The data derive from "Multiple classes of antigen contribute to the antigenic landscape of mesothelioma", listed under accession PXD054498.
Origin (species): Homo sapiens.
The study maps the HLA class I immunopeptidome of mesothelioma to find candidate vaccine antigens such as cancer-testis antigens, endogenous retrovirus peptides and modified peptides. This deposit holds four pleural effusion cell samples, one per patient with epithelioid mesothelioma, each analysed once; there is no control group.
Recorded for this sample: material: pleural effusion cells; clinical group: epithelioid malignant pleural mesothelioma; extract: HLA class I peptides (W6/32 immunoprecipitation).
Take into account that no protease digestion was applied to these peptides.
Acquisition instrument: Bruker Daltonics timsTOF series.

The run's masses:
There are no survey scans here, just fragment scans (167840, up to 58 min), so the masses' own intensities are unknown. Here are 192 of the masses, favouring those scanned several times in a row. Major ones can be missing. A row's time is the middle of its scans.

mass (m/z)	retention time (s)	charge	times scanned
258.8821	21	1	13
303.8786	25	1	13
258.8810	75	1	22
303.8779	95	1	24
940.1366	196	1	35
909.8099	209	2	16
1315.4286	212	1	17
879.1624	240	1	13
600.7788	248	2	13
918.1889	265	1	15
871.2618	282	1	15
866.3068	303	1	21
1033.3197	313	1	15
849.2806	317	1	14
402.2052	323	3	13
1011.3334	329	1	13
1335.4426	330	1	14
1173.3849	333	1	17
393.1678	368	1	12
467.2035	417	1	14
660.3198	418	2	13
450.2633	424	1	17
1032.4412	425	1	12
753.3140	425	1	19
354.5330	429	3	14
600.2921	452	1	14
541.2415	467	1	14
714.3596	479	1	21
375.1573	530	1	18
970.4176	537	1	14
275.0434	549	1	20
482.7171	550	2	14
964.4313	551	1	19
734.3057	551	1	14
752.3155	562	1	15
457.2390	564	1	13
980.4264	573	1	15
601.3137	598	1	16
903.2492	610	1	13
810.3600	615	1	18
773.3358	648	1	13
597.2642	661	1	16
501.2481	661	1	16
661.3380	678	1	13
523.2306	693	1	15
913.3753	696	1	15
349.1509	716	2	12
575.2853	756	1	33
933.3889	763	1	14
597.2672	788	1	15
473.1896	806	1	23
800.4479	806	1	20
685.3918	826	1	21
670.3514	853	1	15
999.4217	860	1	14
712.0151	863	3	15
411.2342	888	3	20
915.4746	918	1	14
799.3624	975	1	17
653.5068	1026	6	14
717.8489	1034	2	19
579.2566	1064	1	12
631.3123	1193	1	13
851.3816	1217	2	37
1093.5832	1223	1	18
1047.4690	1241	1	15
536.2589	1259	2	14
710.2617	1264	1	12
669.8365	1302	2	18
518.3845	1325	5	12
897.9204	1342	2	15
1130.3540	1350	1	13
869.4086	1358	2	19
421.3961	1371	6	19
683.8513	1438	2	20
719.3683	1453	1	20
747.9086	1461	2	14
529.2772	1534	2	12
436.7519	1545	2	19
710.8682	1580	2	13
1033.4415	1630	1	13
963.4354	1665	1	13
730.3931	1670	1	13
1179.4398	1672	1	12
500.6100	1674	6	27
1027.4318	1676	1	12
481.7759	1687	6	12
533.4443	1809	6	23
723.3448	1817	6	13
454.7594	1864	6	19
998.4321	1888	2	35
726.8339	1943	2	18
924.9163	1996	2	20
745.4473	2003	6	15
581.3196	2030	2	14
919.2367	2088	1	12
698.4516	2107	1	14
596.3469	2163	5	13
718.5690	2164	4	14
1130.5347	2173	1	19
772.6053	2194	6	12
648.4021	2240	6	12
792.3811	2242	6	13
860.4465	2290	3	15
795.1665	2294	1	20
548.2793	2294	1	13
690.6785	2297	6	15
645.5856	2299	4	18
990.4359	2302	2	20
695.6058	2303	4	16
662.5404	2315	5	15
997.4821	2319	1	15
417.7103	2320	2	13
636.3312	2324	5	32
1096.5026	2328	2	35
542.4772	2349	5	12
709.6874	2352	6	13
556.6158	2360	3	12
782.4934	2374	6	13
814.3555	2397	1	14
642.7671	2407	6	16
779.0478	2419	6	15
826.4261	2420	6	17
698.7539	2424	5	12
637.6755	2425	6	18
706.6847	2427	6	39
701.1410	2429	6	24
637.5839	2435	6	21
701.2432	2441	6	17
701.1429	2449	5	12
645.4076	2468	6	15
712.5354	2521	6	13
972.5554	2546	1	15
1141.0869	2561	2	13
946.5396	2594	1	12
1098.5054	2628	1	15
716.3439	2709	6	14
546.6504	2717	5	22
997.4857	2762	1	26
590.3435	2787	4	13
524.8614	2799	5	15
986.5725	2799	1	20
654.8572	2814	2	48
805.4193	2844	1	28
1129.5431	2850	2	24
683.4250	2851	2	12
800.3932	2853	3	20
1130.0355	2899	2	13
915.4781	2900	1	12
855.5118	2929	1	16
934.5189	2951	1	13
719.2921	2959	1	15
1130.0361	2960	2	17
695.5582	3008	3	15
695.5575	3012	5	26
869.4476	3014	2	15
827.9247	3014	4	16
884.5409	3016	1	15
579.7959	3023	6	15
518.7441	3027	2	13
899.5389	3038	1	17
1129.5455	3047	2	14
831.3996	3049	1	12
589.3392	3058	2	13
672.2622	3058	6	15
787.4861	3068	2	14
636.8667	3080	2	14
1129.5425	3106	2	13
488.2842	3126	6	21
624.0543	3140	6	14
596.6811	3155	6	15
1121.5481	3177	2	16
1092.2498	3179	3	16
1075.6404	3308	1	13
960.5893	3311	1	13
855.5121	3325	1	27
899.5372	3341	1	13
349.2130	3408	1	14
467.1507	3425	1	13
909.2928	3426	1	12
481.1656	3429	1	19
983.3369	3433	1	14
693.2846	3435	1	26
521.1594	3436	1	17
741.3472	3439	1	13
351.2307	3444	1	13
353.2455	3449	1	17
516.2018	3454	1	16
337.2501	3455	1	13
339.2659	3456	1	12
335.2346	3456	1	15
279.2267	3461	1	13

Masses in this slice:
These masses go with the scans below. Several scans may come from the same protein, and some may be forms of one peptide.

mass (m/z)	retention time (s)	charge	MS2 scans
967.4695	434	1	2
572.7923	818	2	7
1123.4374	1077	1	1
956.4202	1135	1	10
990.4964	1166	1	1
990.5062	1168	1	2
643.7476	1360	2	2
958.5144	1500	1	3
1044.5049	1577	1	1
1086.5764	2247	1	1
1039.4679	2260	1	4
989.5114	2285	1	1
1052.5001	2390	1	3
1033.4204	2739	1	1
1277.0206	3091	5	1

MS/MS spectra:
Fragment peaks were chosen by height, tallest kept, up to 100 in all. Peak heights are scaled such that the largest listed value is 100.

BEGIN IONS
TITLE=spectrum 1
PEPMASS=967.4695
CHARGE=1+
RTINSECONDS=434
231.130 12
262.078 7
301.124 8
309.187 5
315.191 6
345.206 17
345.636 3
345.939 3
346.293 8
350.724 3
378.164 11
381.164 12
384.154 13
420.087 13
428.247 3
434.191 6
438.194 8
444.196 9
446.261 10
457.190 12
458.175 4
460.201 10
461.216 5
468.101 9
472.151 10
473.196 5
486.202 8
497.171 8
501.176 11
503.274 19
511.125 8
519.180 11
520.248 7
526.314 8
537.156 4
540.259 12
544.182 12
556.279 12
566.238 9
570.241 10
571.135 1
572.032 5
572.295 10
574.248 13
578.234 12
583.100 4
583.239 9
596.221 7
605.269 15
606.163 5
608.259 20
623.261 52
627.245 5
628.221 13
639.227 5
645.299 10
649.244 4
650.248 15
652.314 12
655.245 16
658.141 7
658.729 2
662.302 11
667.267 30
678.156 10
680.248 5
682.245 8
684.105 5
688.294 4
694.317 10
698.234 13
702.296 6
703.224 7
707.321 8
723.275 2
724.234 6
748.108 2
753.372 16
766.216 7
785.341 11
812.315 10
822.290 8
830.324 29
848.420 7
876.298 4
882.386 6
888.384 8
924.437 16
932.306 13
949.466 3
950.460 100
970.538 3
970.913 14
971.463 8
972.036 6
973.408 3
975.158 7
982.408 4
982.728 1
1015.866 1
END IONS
Peak labels: {"345.206": "y3", "378.164": "b3", "428.247": "y4-H2O", "446.261": "y4", "503.274": "y5", "572.295": "y6-H2O", "605.269": "b6-H2O", "623.261": "b6", "702.296": "b7-H2O", "753.372": "y7", "949.466": "precursor-H2O", "950.460": "precursor-NH3"}
Rank 1: DVYSGTPTK [99%]
From: Histone RNA hairpin-binding protein (SLBP, Q14493)

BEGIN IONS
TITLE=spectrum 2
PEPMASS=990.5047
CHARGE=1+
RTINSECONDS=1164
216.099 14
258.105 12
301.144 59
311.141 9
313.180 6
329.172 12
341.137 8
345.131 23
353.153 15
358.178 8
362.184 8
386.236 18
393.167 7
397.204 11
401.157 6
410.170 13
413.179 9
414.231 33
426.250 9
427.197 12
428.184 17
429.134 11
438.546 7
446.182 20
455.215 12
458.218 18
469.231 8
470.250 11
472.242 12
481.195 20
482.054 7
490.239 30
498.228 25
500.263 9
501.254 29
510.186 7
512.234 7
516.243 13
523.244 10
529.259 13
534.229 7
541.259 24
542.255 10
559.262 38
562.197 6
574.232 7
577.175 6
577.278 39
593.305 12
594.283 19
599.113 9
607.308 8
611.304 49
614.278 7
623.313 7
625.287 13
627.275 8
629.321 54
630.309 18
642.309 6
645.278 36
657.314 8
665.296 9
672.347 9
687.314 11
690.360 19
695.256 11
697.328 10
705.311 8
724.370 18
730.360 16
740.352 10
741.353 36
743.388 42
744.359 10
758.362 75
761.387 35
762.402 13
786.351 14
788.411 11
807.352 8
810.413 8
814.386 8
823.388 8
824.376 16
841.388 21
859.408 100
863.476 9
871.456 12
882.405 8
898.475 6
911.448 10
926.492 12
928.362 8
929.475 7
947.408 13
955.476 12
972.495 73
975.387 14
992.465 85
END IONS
Peak labels: {"216.099": "int SQ", "258.105": "int QE", "301.144": "b3", "313.180": "int QAI", "345.131": "int SQE", "362.184": "y3", "386.236": "a4", "397.204": "b4-NH3", "414.231": "b4", "446.182": "int SQET", "458.218": "int ISQE", "472.242": "y4-H2O", "490.239": "y4", "501.254": "b5", "559.262": "y5-H2O", "577.278": "y5", "611.304": "b6-H2O", "629.321": "b6", "672.347": "y6-H2O", "690.360": "y6", "730.360": "a7", "740.352": "b7-H2O", "743.388": "y7-H2O", "744.359": "y7-NH3", "758.362": "b7", "761.387": "y7", "762.402": "y7 13C", "841.388": "b8-H2O", "859.408": "b8", "871.456": "y8-H2O", "972.495": "precursor-H2O"}
Rank 1: TQAISQETL [99%]
From: Transcription factor Sp1 (SP1, P08047)

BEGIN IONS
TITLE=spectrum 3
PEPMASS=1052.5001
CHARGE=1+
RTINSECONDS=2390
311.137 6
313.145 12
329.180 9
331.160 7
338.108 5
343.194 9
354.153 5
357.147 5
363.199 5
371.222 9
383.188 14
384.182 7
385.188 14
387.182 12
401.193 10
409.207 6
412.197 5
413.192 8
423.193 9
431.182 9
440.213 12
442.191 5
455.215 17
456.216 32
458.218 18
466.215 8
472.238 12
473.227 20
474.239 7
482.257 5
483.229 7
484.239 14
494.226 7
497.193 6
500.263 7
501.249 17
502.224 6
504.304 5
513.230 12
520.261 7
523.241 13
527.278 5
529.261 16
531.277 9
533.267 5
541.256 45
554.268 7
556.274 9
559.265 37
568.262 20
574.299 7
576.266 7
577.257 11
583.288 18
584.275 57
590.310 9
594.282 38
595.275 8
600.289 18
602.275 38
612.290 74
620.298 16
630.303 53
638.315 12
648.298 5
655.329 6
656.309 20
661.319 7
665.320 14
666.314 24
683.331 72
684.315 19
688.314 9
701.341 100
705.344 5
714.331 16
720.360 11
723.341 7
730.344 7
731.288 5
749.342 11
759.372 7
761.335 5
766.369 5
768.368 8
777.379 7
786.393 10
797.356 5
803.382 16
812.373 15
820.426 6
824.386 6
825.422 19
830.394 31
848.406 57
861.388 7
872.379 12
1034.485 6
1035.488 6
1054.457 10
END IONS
Peak labels: {"313.145": "int TQT-H2O", "329.180": "int VTQ", "331.160": "int TQT", "423.193": "y3", "440.213": "b4-H2O", "458.218": "b4", "494.226": "y4", "531.277": "a5", "541.256": "b5-H2O", "559.265": "b5", "595.275": "y5", "612.290": "b6-H2O", "630.303": "b6", "683.331": "b7-H2O", "684.315": "b7-NH3", "701.341": "b7", "723.341": "y6", "824.386": "y7", "830.394": "b8-H2O", "848.406": "b8", "1034.485": "precursor-H2O", "1035.488": "precursor-H2O 13C"}
Rank 1: EVTQTAAFW [99%]
From: RCC1 and BTB domain-containing protein 1 (RCBTB1, Q8NDN9)

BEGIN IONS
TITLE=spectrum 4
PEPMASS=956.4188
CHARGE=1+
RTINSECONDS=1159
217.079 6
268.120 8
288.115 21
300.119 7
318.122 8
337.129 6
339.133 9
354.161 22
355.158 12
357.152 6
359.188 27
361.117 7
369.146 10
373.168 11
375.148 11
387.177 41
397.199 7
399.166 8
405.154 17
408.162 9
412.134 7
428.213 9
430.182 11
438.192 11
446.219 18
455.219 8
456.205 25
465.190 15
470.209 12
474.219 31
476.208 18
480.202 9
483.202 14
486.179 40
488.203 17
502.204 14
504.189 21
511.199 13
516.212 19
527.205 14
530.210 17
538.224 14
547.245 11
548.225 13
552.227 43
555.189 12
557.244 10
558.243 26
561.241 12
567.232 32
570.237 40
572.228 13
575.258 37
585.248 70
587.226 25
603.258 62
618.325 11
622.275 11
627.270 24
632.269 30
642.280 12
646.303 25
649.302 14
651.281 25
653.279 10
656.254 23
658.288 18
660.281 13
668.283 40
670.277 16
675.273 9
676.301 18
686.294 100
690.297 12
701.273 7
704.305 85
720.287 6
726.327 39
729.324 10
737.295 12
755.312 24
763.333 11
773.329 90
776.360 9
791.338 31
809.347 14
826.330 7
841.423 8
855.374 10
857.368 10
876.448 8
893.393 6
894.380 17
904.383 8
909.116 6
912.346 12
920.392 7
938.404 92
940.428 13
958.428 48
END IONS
Peak labels: {"217.079": "int SE", "288.115": "b3", "300.119": "int SET-H2O", "318.122": "int SET", "354.161": "y3", "359.188": "a4", "373.168": "int EGVS", "387.177": "b4", "405.154": "int SETS", "446.219": "a5", "456.205": "b5-H2O", "465.190": "y4-H2O", "474.219": "b5", "483.202": "y4", "552.227": "y5-H2O", "570.237": "y5", "575.258": "a6", "585.248": "b6-H2O", "603.258": "b6", "651.281": "y6-H2O", "676.301": "a7", "686.294": "b7-H2O", "704.305": "b7", "726.327": "y7", "763.333": "a8", "773.329": "b8-H2O", "791.338": "b8", "855.374": "y8", "938.404": "precursor-H2O"}
Rank 1: TEGVSETSF [99%]
From: HLA class II histocompatibility antigen, DQ alpha 1 chain (HLA-DQA1, P01909) (or a close relative)

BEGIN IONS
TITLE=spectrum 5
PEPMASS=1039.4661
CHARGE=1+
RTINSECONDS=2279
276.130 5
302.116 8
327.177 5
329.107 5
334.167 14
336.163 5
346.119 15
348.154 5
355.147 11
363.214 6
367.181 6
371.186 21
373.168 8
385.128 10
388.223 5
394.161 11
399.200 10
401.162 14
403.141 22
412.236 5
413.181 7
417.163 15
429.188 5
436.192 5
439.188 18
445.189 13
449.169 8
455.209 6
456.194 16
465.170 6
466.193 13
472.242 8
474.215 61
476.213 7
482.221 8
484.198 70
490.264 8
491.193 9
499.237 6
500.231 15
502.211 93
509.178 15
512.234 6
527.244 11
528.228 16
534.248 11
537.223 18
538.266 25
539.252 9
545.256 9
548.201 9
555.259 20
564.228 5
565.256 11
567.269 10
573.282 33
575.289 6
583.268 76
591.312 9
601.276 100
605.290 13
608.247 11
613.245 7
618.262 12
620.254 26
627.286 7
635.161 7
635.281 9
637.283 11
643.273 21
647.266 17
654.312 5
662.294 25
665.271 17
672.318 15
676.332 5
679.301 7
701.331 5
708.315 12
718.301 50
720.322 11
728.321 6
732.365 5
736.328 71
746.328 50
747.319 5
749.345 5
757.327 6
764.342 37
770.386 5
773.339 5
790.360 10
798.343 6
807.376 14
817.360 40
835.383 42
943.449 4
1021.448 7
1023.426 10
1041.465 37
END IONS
Peak labels: {"276.130": "y2", "334.167": "int VYA", "346.119": "b3", "371.186": "int DGVV", "385.128": "b4-H2O", "401.162": "int EDGV", "403.141": "b4", "439.188": "y3", "474.215": "a5", "484.198": "b5-H2O", "502.211": "b5", "538.266": "y4", "573.282": "a6", "583.268": "b6-H2O", "601.276": "b6", "746.328": "b7-H2O", "747.319": "b7-H2O 13C", "764.342": "b7", "807.376": "a8", "817.360": "b8-H2O", "835.383": "b8", "1021.448": "precursor-H2O"}
Rank 1: TEDGVVYAW [99%]
From: RCC1 and BTB domain-containing protein 1 (RCBTB1, Q8NDN9)

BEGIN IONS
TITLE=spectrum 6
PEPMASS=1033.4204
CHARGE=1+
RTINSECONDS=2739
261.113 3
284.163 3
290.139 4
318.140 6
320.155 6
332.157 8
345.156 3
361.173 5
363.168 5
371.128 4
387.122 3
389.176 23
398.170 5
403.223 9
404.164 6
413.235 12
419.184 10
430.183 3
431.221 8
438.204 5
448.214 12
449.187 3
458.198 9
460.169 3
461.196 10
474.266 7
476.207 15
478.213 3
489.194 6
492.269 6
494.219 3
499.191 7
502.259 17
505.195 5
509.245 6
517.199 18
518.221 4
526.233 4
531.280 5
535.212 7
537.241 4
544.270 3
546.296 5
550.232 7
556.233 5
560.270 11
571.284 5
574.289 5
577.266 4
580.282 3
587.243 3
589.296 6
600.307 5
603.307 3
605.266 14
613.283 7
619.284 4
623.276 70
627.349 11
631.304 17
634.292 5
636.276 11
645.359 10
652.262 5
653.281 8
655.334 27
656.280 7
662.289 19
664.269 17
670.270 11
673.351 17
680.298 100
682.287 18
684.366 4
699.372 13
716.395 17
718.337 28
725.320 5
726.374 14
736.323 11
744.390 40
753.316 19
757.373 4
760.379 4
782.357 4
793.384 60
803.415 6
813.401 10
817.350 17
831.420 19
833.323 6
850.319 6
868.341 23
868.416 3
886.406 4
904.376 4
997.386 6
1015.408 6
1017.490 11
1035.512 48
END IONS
Peak labels: {"460.169": "b5-H2O", "517.199": "b6-H2O", "535.212": "b6", "556.233": "y5", "652.262": "y7-H2O", "664.269": "b7-H2O", "670.270": "y7", "682.287": "b7", "725.320": "a8", "753.316": "b8", "817.350": "y8", "850.319": "b9-H2O", "868.341": "b9", "904.376": "y9", "1015.408": "precursor-H2O"}
Rank 1: ESFGGGFADF [99%]
From: Epidermal growth factor receptor substrate 15 (EPS15, P42566)

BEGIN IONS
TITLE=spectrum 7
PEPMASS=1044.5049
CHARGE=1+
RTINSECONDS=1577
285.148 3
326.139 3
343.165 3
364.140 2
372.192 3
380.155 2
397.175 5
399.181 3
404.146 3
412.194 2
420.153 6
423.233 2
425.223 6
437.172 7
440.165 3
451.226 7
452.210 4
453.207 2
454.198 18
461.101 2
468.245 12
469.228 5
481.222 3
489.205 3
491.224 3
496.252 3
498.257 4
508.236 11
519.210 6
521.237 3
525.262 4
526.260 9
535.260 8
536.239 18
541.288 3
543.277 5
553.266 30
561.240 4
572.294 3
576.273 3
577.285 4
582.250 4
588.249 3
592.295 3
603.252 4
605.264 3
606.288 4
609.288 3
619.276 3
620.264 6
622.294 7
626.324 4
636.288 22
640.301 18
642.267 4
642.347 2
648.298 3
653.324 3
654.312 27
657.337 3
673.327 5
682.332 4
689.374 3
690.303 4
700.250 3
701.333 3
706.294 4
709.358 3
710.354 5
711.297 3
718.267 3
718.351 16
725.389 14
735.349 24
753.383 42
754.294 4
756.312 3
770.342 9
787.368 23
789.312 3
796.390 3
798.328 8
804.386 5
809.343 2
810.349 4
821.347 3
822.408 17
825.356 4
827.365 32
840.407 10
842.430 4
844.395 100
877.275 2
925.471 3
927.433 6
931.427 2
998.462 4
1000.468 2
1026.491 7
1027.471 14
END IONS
Peak labels: {"326.139": "int GPNG", "397.175": "int PNGQ", "451.226": "b5-H2O", "452.210": "b5-NH3", "453.207": "b5-NH3 13C", "469.228": "b5", "496.252": "int PNGQV", "498.257": "a6", "508.236": "b6-H2O", "526.260": "b6", "576.273": "y5", "626.324": "a7", "636.288": "b7-H2O", "654.312": "b7", "690.303": "y6", "725.389": "a8", "735.349": "b8-H2O", "753.383": "b8", "770.342": "y7-NH3", "787.368": "y7", "822.408": "b9-H2O", "827.365": "y8-NH3", "840.407": "b9", "844.395": "y8", "925.471": "y9-H2O", "1026.491": "precursor-H2O", "1027.471": "precursor-NH3"}
Rank 1: TVGPNGQVSW [99%]
From: Transcription factor Sp1 (SP1, P08047)

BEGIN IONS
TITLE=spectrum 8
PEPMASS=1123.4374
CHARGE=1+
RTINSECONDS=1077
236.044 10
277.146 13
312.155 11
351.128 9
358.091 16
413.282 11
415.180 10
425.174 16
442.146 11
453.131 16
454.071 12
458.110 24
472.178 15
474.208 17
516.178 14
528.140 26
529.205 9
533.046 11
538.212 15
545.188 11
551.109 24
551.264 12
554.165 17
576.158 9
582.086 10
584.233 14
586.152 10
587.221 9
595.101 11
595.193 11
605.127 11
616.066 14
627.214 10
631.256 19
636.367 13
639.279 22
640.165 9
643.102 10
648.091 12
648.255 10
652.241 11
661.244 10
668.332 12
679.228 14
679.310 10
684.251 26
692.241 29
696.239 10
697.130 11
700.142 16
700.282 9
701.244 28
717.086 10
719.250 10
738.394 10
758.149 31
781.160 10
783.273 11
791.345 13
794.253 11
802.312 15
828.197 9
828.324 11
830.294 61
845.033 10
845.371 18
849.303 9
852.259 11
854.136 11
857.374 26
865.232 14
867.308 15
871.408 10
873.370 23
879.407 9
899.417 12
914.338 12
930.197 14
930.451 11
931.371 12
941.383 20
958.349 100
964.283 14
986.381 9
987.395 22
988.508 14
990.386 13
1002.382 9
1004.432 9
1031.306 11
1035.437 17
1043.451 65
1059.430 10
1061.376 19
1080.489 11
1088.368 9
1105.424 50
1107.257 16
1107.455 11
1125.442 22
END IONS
Peak labels: {"529.205": "b4", "538.212": "y4", "692.241": "y6-H2O", "701.244": "b6", "830.294": "b7", "958.349": "b8", "986.381": "y8", "1105.424": "precursor-H2O"}
Rank 1: HEFDGDEQF [90%]
From: HLA class II histocompatibility antigen, DQ alpha 1 chain (HLA-DQA1, P01909)

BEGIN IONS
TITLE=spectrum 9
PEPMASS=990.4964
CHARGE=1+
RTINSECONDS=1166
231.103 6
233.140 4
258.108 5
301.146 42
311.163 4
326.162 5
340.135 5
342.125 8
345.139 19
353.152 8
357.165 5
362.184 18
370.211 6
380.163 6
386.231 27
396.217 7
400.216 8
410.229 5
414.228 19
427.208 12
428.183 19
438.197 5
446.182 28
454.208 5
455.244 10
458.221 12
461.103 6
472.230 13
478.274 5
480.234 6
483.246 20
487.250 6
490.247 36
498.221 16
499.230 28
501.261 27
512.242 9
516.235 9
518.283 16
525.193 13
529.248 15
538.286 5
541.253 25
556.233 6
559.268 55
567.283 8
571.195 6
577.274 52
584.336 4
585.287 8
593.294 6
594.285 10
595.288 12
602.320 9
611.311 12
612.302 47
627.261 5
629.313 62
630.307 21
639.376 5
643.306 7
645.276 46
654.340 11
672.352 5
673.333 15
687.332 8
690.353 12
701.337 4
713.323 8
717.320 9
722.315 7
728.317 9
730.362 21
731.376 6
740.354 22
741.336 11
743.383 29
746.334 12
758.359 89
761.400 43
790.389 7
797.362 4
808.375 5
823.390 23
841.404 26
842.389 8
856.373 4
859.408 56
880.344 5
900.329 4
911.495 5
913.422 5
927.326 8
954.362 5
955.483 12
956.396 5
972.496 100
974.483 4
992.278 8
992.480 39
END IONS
The same precursor as scan 2 and at about the same time. The peaks in common include scan 2's b6, b7, b8, y3, y4, y5, y6 and y7.
Peak labels: {"233.140": "y2", "258.108": "int QE", "301.146": "b3", "345.139": "int SQE", "362.184": "y3", "386.231": "a4", "396.217": "b4-H2O", "400.216": "int QAIS", "414.228": "b4", "446.182": "int SQET", "458.221": "int ISQE", "472.230": "y4-H2O", "483.246": "b5-H2O", "490.247": "y4", "501.261": "b5", "559.268": "y5-H2O", "577.274": "y5", "611.311": "b6-H2O", "612.302": "b6-NH3", "629.313": "b6", "630.307": "b6 13C", "672.352": "y6-H2O", "673.333": "y6-NH3", "690.353": "y6", "730.362": "a7", "731.376": "a7 13C", "740.354": "b7-H2O", "741.336": "b7-NH3", "743.383": "y7-H2O", "758.359": "b7", "761.400": "y7", "841.404": "b8-H2O", "842.389": "b8-NH3", "859.408": "b8", "972.496": "precursor-H2O"}
Rank 1: TQAISQETL [99%]
From: Transcription factor Sp1 (SP1, P08047)

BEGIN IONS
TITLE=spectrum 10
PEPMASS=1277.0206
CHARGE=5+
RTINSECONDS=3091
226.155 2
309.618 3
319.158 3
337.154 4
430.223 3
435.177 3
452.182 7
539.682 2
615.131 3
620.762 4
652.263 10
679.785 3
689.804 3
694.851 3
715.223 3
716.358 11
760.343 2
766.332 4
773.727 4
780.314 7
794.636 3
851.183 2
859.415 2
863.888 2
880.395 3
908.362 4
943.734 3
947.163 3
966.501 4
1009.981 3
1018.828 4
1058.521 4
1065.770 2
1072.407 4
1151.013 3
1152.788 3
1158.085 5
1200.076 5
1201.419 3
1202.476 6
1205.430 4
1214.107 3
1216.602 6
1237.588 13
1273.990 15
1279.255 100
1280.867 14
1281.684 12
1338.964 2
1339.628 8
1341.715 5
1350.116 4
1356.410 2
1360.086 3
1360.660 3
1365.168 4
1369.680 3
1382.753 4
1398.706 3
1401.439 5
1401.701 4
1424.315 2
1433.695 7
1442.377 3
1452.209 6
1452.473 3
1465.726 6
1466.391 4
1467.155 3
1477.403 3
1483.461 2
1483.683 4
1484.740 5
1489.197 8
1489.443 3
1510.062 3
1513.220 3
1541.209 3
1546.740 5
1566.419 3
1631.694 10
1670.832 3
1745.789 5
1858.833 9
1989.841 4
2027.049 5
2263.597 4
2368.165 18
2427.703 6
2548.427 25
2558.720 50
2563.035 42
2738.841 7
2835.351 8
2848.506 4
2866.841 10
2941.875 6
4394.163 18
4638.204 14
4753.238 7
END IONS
Peak labels: no assignments
Rank 1: unassigned

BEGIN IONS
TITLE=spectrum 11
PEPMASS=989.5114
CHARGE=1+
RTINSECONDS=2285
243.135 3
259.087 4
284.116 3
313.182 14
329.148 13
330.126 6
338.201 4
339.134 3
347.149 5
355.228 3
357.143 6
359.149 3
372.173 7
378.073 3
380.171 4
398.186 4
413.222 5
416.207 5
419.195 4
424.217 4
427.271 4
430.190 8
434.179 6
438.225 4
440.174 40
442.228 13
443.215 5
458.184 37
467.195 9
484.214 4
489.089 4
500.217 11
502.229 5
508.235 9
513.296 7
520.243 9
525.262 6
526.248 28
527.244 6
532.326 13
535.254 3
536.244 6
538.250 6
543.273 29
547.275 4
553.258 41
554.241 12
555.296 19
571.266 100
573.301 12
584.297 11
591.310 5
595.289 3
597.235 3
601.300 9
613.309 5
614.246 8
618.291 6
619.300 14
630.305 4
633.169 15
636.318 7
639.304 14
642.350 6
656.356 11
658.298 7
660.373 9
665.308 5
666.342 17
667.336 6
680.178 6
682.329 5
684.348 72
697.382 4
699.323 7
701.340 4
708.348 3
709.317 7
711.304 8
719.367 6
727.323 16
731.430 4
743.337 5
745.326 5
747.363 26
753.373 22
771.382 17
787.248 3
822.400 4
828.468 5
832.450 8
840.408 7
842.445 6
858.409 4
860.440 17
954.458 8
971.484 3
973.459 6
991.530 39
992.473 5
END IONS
Peak labels: {"259.087": "b2", "313.182": "int AQL", "330.126": "b3", "355.228": "int QLI", "430.190": "a4", "440.174": "b4-H2O", "442.228": "int EAQL", "458.184": "b4", "532.326": "y5", "543.273": "a5", "553.258": "b5-H2O", "554.241": "b5-NH3", "571.266": "b5", "656.356": "a6", "660.373": "y6", "666.342": "b6-H2O", "667.336": "b6-H2O 13C", "684.348": "b6", "731.430": "y7", "753.373": "b7-H2O", "771.382": "b7", "840.408": "b8-H2O", "842.445": "y8-H2O", "858.409": "b8", "971.484": "precursor-H2O"}
Rank 1: EEAQLISSL [99%]
From: Epidermal growth factor receptor substrate 15 (EPS15, P42566)

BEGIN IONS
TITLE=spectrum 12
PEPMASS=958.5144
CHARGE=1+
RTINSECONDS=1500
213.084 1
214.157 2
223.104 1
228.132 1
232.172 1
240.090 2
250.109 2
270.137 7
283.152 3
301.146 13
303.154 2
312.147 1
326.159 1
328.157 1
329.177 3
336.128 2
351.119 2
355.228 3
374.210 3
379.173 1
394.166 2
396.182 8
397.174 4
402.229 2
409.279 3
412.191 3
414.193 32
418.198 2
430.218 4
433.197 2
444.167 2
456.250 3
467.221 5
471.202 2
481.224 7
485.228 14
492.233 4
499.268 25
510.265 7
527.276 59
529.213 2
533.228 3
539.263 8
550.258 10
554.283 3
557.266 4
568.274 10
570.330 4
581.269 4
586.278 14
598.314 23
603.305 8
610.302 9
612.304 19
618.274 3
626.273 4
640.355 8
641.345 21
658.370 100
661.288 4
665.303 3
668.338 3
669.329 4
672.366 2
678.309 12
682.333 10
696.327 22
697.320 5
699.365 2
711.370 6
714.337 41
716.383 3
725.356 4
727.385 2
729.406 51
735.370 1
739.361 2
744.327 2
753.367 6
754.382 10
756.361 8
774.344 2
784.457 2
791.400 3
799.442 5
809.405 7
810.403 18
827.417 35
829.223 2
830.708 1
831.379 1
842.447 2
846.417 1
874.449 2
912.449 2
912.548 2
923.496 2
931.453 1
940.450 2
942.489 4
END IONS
Peak labels: {"270.137": "int APT", "301.146": "b3", "329.177": "int SQI", "355.228": "y3-H2O", "414.193": "int PTSQ", "430.218": "int TSQI", "527.276": "int PTSQI", "568.274": "b6-H2O", "586.278": "b6", "640.355": "y6-H2O", "641.345": "y6-NH3", "658.370": "y6", "696.327": "b7-H2O", "697.320": "b7-H2O 13C", "714.337": "b7", "729.406": "y7", "809.405": "b8-H2O", "827.417": "b8"}
Rank 1: TQAPTSQIL [95%]
From: T cell receptor beta variable 6-4 (TRBV6-4, A0A1B0GX49)

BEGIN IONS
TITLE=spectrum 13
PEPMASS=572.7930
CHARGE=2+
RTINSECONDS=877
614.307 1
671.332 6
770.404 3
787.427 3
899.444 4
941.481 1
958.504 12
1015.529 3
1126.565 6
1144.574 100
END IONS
Peak labels: {"614.307": "y5-NH3", "671.332": "y6-NH3", "770.404": "y7-NH3", "787.427": "y7", "899.444": "y8-NH3", "1015.529": "y9", "1144.574": "precursor"}
Rank 1: EVEVGGRRGW [60%]; else other [40%]
From: E3 ubiquitin-protein ligase TRIM41 (TRIM41, Q8WV44), if the peptide is right

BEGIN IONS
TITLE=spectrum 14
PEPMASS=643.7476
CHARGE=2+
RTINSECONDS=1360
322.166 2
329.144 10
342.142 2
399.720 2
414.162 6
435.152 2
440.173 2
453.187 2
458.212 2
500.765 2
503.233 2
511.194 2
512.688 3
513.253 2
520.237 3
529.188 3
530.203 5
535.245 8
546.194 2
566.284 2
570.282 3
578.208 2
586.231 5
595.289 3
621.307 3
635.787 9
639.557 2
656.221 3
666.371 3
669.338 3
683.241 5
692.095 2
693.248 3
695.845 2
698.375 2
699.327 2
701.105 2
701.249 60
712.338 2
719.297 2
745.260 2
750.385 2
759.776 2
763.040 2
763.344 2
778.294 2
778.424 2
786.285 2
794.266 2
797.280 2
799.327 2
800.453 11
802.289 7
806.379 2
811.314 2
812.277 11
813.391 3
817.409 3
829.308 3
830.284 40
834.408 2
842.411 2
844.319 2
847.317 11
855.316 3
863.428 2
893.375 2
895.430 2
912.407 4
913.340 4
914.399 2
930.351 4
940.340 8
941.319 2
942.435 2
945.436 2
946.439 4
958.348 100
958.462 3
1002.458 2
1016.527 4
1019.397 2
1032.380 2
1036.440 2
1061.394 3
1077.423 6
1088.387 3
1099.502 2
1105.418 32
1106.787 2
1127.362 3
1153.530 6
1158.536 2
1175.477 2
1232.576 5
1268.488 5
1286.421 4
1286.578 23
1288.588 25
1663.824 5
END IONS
Against scan 8, this peptide measures about 163.05 Da heavier. Shared peaks include scan 8's b6, b7 and b8.
Peak labels: {"329.144": "y2", "414.162": "b3", "435.152": "int FDGD", "440.173": "y3-NH3", "511.194": "b4-H2O", "529.188": "b4", "586.231": "b5", "683.241": "b6-H2O", "701.249": "b6", "802.289": "a7", "812.277": "b7-H2O", "830.284": "b7", "855.316": "y7-H2O", "930.351": "a8", "940.340": "b8-H2O", "941.319": "b8-NH3", "958.348": "b8", "1077.423": "a9", "1088.387": "b9-NH3", "1105.418": "b9"}
Rank 1: HEFDGDEQFY [99%]
From: HLA class II histocompatibility antigen, DQ alpha 1 chain (HLA-DQA1, P01909)

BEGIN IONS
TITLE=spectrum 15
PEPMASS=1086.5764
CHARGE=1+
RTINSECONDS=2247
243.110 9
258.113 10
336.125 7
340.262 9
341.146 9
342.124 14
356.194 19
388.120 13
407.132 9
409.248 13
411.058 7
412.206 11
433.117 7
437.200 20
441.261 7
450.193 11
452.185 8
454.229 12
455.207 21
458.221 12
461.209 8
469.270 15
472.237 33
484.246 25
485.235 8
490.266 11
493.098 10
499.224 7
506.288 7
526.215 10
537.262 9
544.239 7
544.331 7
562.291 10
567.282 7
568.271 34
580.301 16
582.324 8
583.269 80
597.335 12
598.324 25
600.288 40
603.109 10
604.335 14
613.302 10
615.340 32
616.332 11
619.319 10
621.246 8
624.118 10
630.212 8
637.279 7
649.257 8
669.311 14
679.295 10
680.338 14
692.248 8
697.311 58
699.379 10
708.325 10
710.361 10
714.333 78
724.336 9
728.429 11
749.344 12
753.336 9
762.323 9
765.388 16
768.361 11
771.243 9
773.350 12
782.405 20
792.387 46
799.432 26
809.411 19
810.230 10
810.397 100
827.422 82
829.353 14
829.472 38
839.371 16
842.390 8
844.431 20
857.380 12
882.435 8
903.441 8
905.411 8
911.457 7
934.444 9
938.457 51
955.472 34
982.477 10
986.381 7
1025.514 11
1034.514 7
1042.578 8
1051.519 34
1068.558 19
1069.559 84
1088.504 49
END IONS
Peak labels: {"243.110": "int QN", "258.113": "b2", "356.194": "int LQN", "454.229": "b4-H2O", "455.207": "b4-NH3", "469.270": "y4-H2O", "472.237": "b4", "484.246": "int QNLQ", "583.269": "b5-NH3", "598.324": "y5-NH3", "600.288": "b5", "615.340": "y5", "697.311": "b6-NH3", "714.333": "b6", "728.429": "y6", "799.432": "a7", "809.411": "b7-H2O", "810.397": "b7-NH3", "827.422": "b7", "829.472": "y7", "938.457": "b8-NH3", "955.472": "b8", "1068.558": "precursor-H2O", "1069.559": "precursor-NH3"}
Rank 1: QETLQNLQL [99%]
From: Transcription factor Sp1 (SP1, P08047)

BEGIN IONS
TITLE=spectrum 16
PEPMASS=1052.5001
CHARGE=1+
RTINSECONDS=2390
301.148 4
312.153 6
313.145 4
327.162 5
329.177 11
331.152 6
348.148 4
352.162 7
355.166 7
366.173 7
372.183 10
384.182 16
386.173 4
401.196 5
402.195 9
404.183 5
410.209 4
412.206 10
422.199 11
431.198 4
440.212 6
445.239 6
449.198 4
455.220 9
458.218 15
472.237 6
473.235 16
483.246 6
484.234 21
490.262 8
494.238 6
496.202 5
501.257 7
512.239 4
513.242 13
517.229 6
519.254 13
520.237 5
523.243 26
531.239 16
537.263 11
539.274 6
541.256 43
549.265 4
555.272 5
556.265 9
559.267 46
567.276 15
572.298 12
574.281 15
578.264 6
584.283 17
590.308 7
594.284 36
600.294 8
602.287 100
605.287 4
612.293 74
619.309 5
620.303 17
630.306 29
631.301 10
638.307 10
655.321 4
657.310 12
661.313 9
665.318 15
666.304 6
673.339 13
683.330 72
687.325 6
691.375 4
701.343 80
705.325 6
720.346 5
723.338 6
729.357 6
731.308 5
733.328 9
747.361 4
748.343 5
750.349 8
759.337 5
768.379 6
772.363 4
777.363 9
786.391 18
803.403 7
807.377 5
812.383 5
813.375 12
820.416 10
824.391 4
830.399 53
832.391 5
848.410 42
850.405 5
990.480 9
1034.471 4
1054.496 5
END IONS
The same precursor as scan 3 and at about the same time. Recurring here: that scan's b4, b5, b6, b7, b8, y4, y6 and y7.
Peak labels: {"301.148": "int QTA", "329.177": "int VTQ", "352.162": "y2", "372.183": "int QTAA", "402.195": "int TQTA", "440.212": "b4-H2O", "458.218": "b4", "494.238": "y4", "541.256": "b5-H2O", "559.267": "b5", "612.293": "b6-H2O", "630.306": "b6", "631.301": "b6 13C", "673.339": "a7", "683.330": "b7-H2O", "701.343": "b7", "705.325": "y6-H2O", "723.338": "y6", "820.416": "a8", "824.391": "y7", "830.399": "b8-H2O", "848.410": "b8"}
Rank 1: EVTQTAAFW [99%]
From: RCC1 and BTB domain-containing protein 1 (RCBTB1, Q8NDN9)

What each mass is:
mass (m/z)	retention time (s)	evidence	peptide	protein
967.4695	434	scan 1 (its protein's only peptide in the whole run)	DVYSGTPTK	SLBP (rests on one peptide)
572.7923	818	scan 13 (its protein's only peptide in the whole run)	EVEVGGRRGW (uncertain)	TRIM41, if the peptide is right (rests on one peptide)
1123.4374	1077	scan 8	HEFDGDEQF	HLA-DQA1
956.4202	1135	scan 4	TEGVSETSF	HLA-DQA1 (or a close relative)
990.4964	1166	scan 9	TQAISQETL	SP1
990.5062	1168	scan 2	TQAISQETL	SP1
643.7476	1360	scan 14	HEFDGDEQFY	HLA-DQA1
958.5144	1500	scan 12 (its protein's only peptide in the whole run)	TQAPTSQIL	TRBV6-4 (rests on one peptide)
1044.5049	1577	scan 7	TVGPNGQVSW	SP1
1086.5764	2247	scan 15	QETLQNLQL	SP1
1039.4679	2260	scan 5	TEDGVVYAW	RCBTB1
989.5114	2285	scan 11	EEAQLISSL	EPS15
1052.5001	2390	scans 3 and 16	EVTQTAAFW	RCBTB1
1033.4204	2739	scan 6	ESFGGGFADF	EPS15
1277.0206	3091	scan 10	unassigned	-

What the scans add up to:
- Scans 2, 7, 9 and 15: 3 peptides of Transcription factor Sp1 (SP1, P08047). These scans cover residues 427-440 and 455-464 of its 785 residues.
- Scans 3, 5 and 16: 2 peptides of RCC1 and BTB domain-containing protein 1 (RCBTB1, Q8NDN9). These scans cover residues 91-99 and 501-509 of its 531 residues.
- Scans 4, 8 and 14: 3 peptides of HLA class II histocompatibility antigen, DQ alpha 1 chain (HLA-DQA1, P01909). These scans cover residues 50-59 and 154-162 of its 254 residues. 1 of the peptides could also come from a close relative.
- Scans 6 and 11: 2 peptides of Epidermal growth factor receptor substrate 15 (EPS15, P42566). These scans cover residues 421-429 and 718-727 of its 896 residues.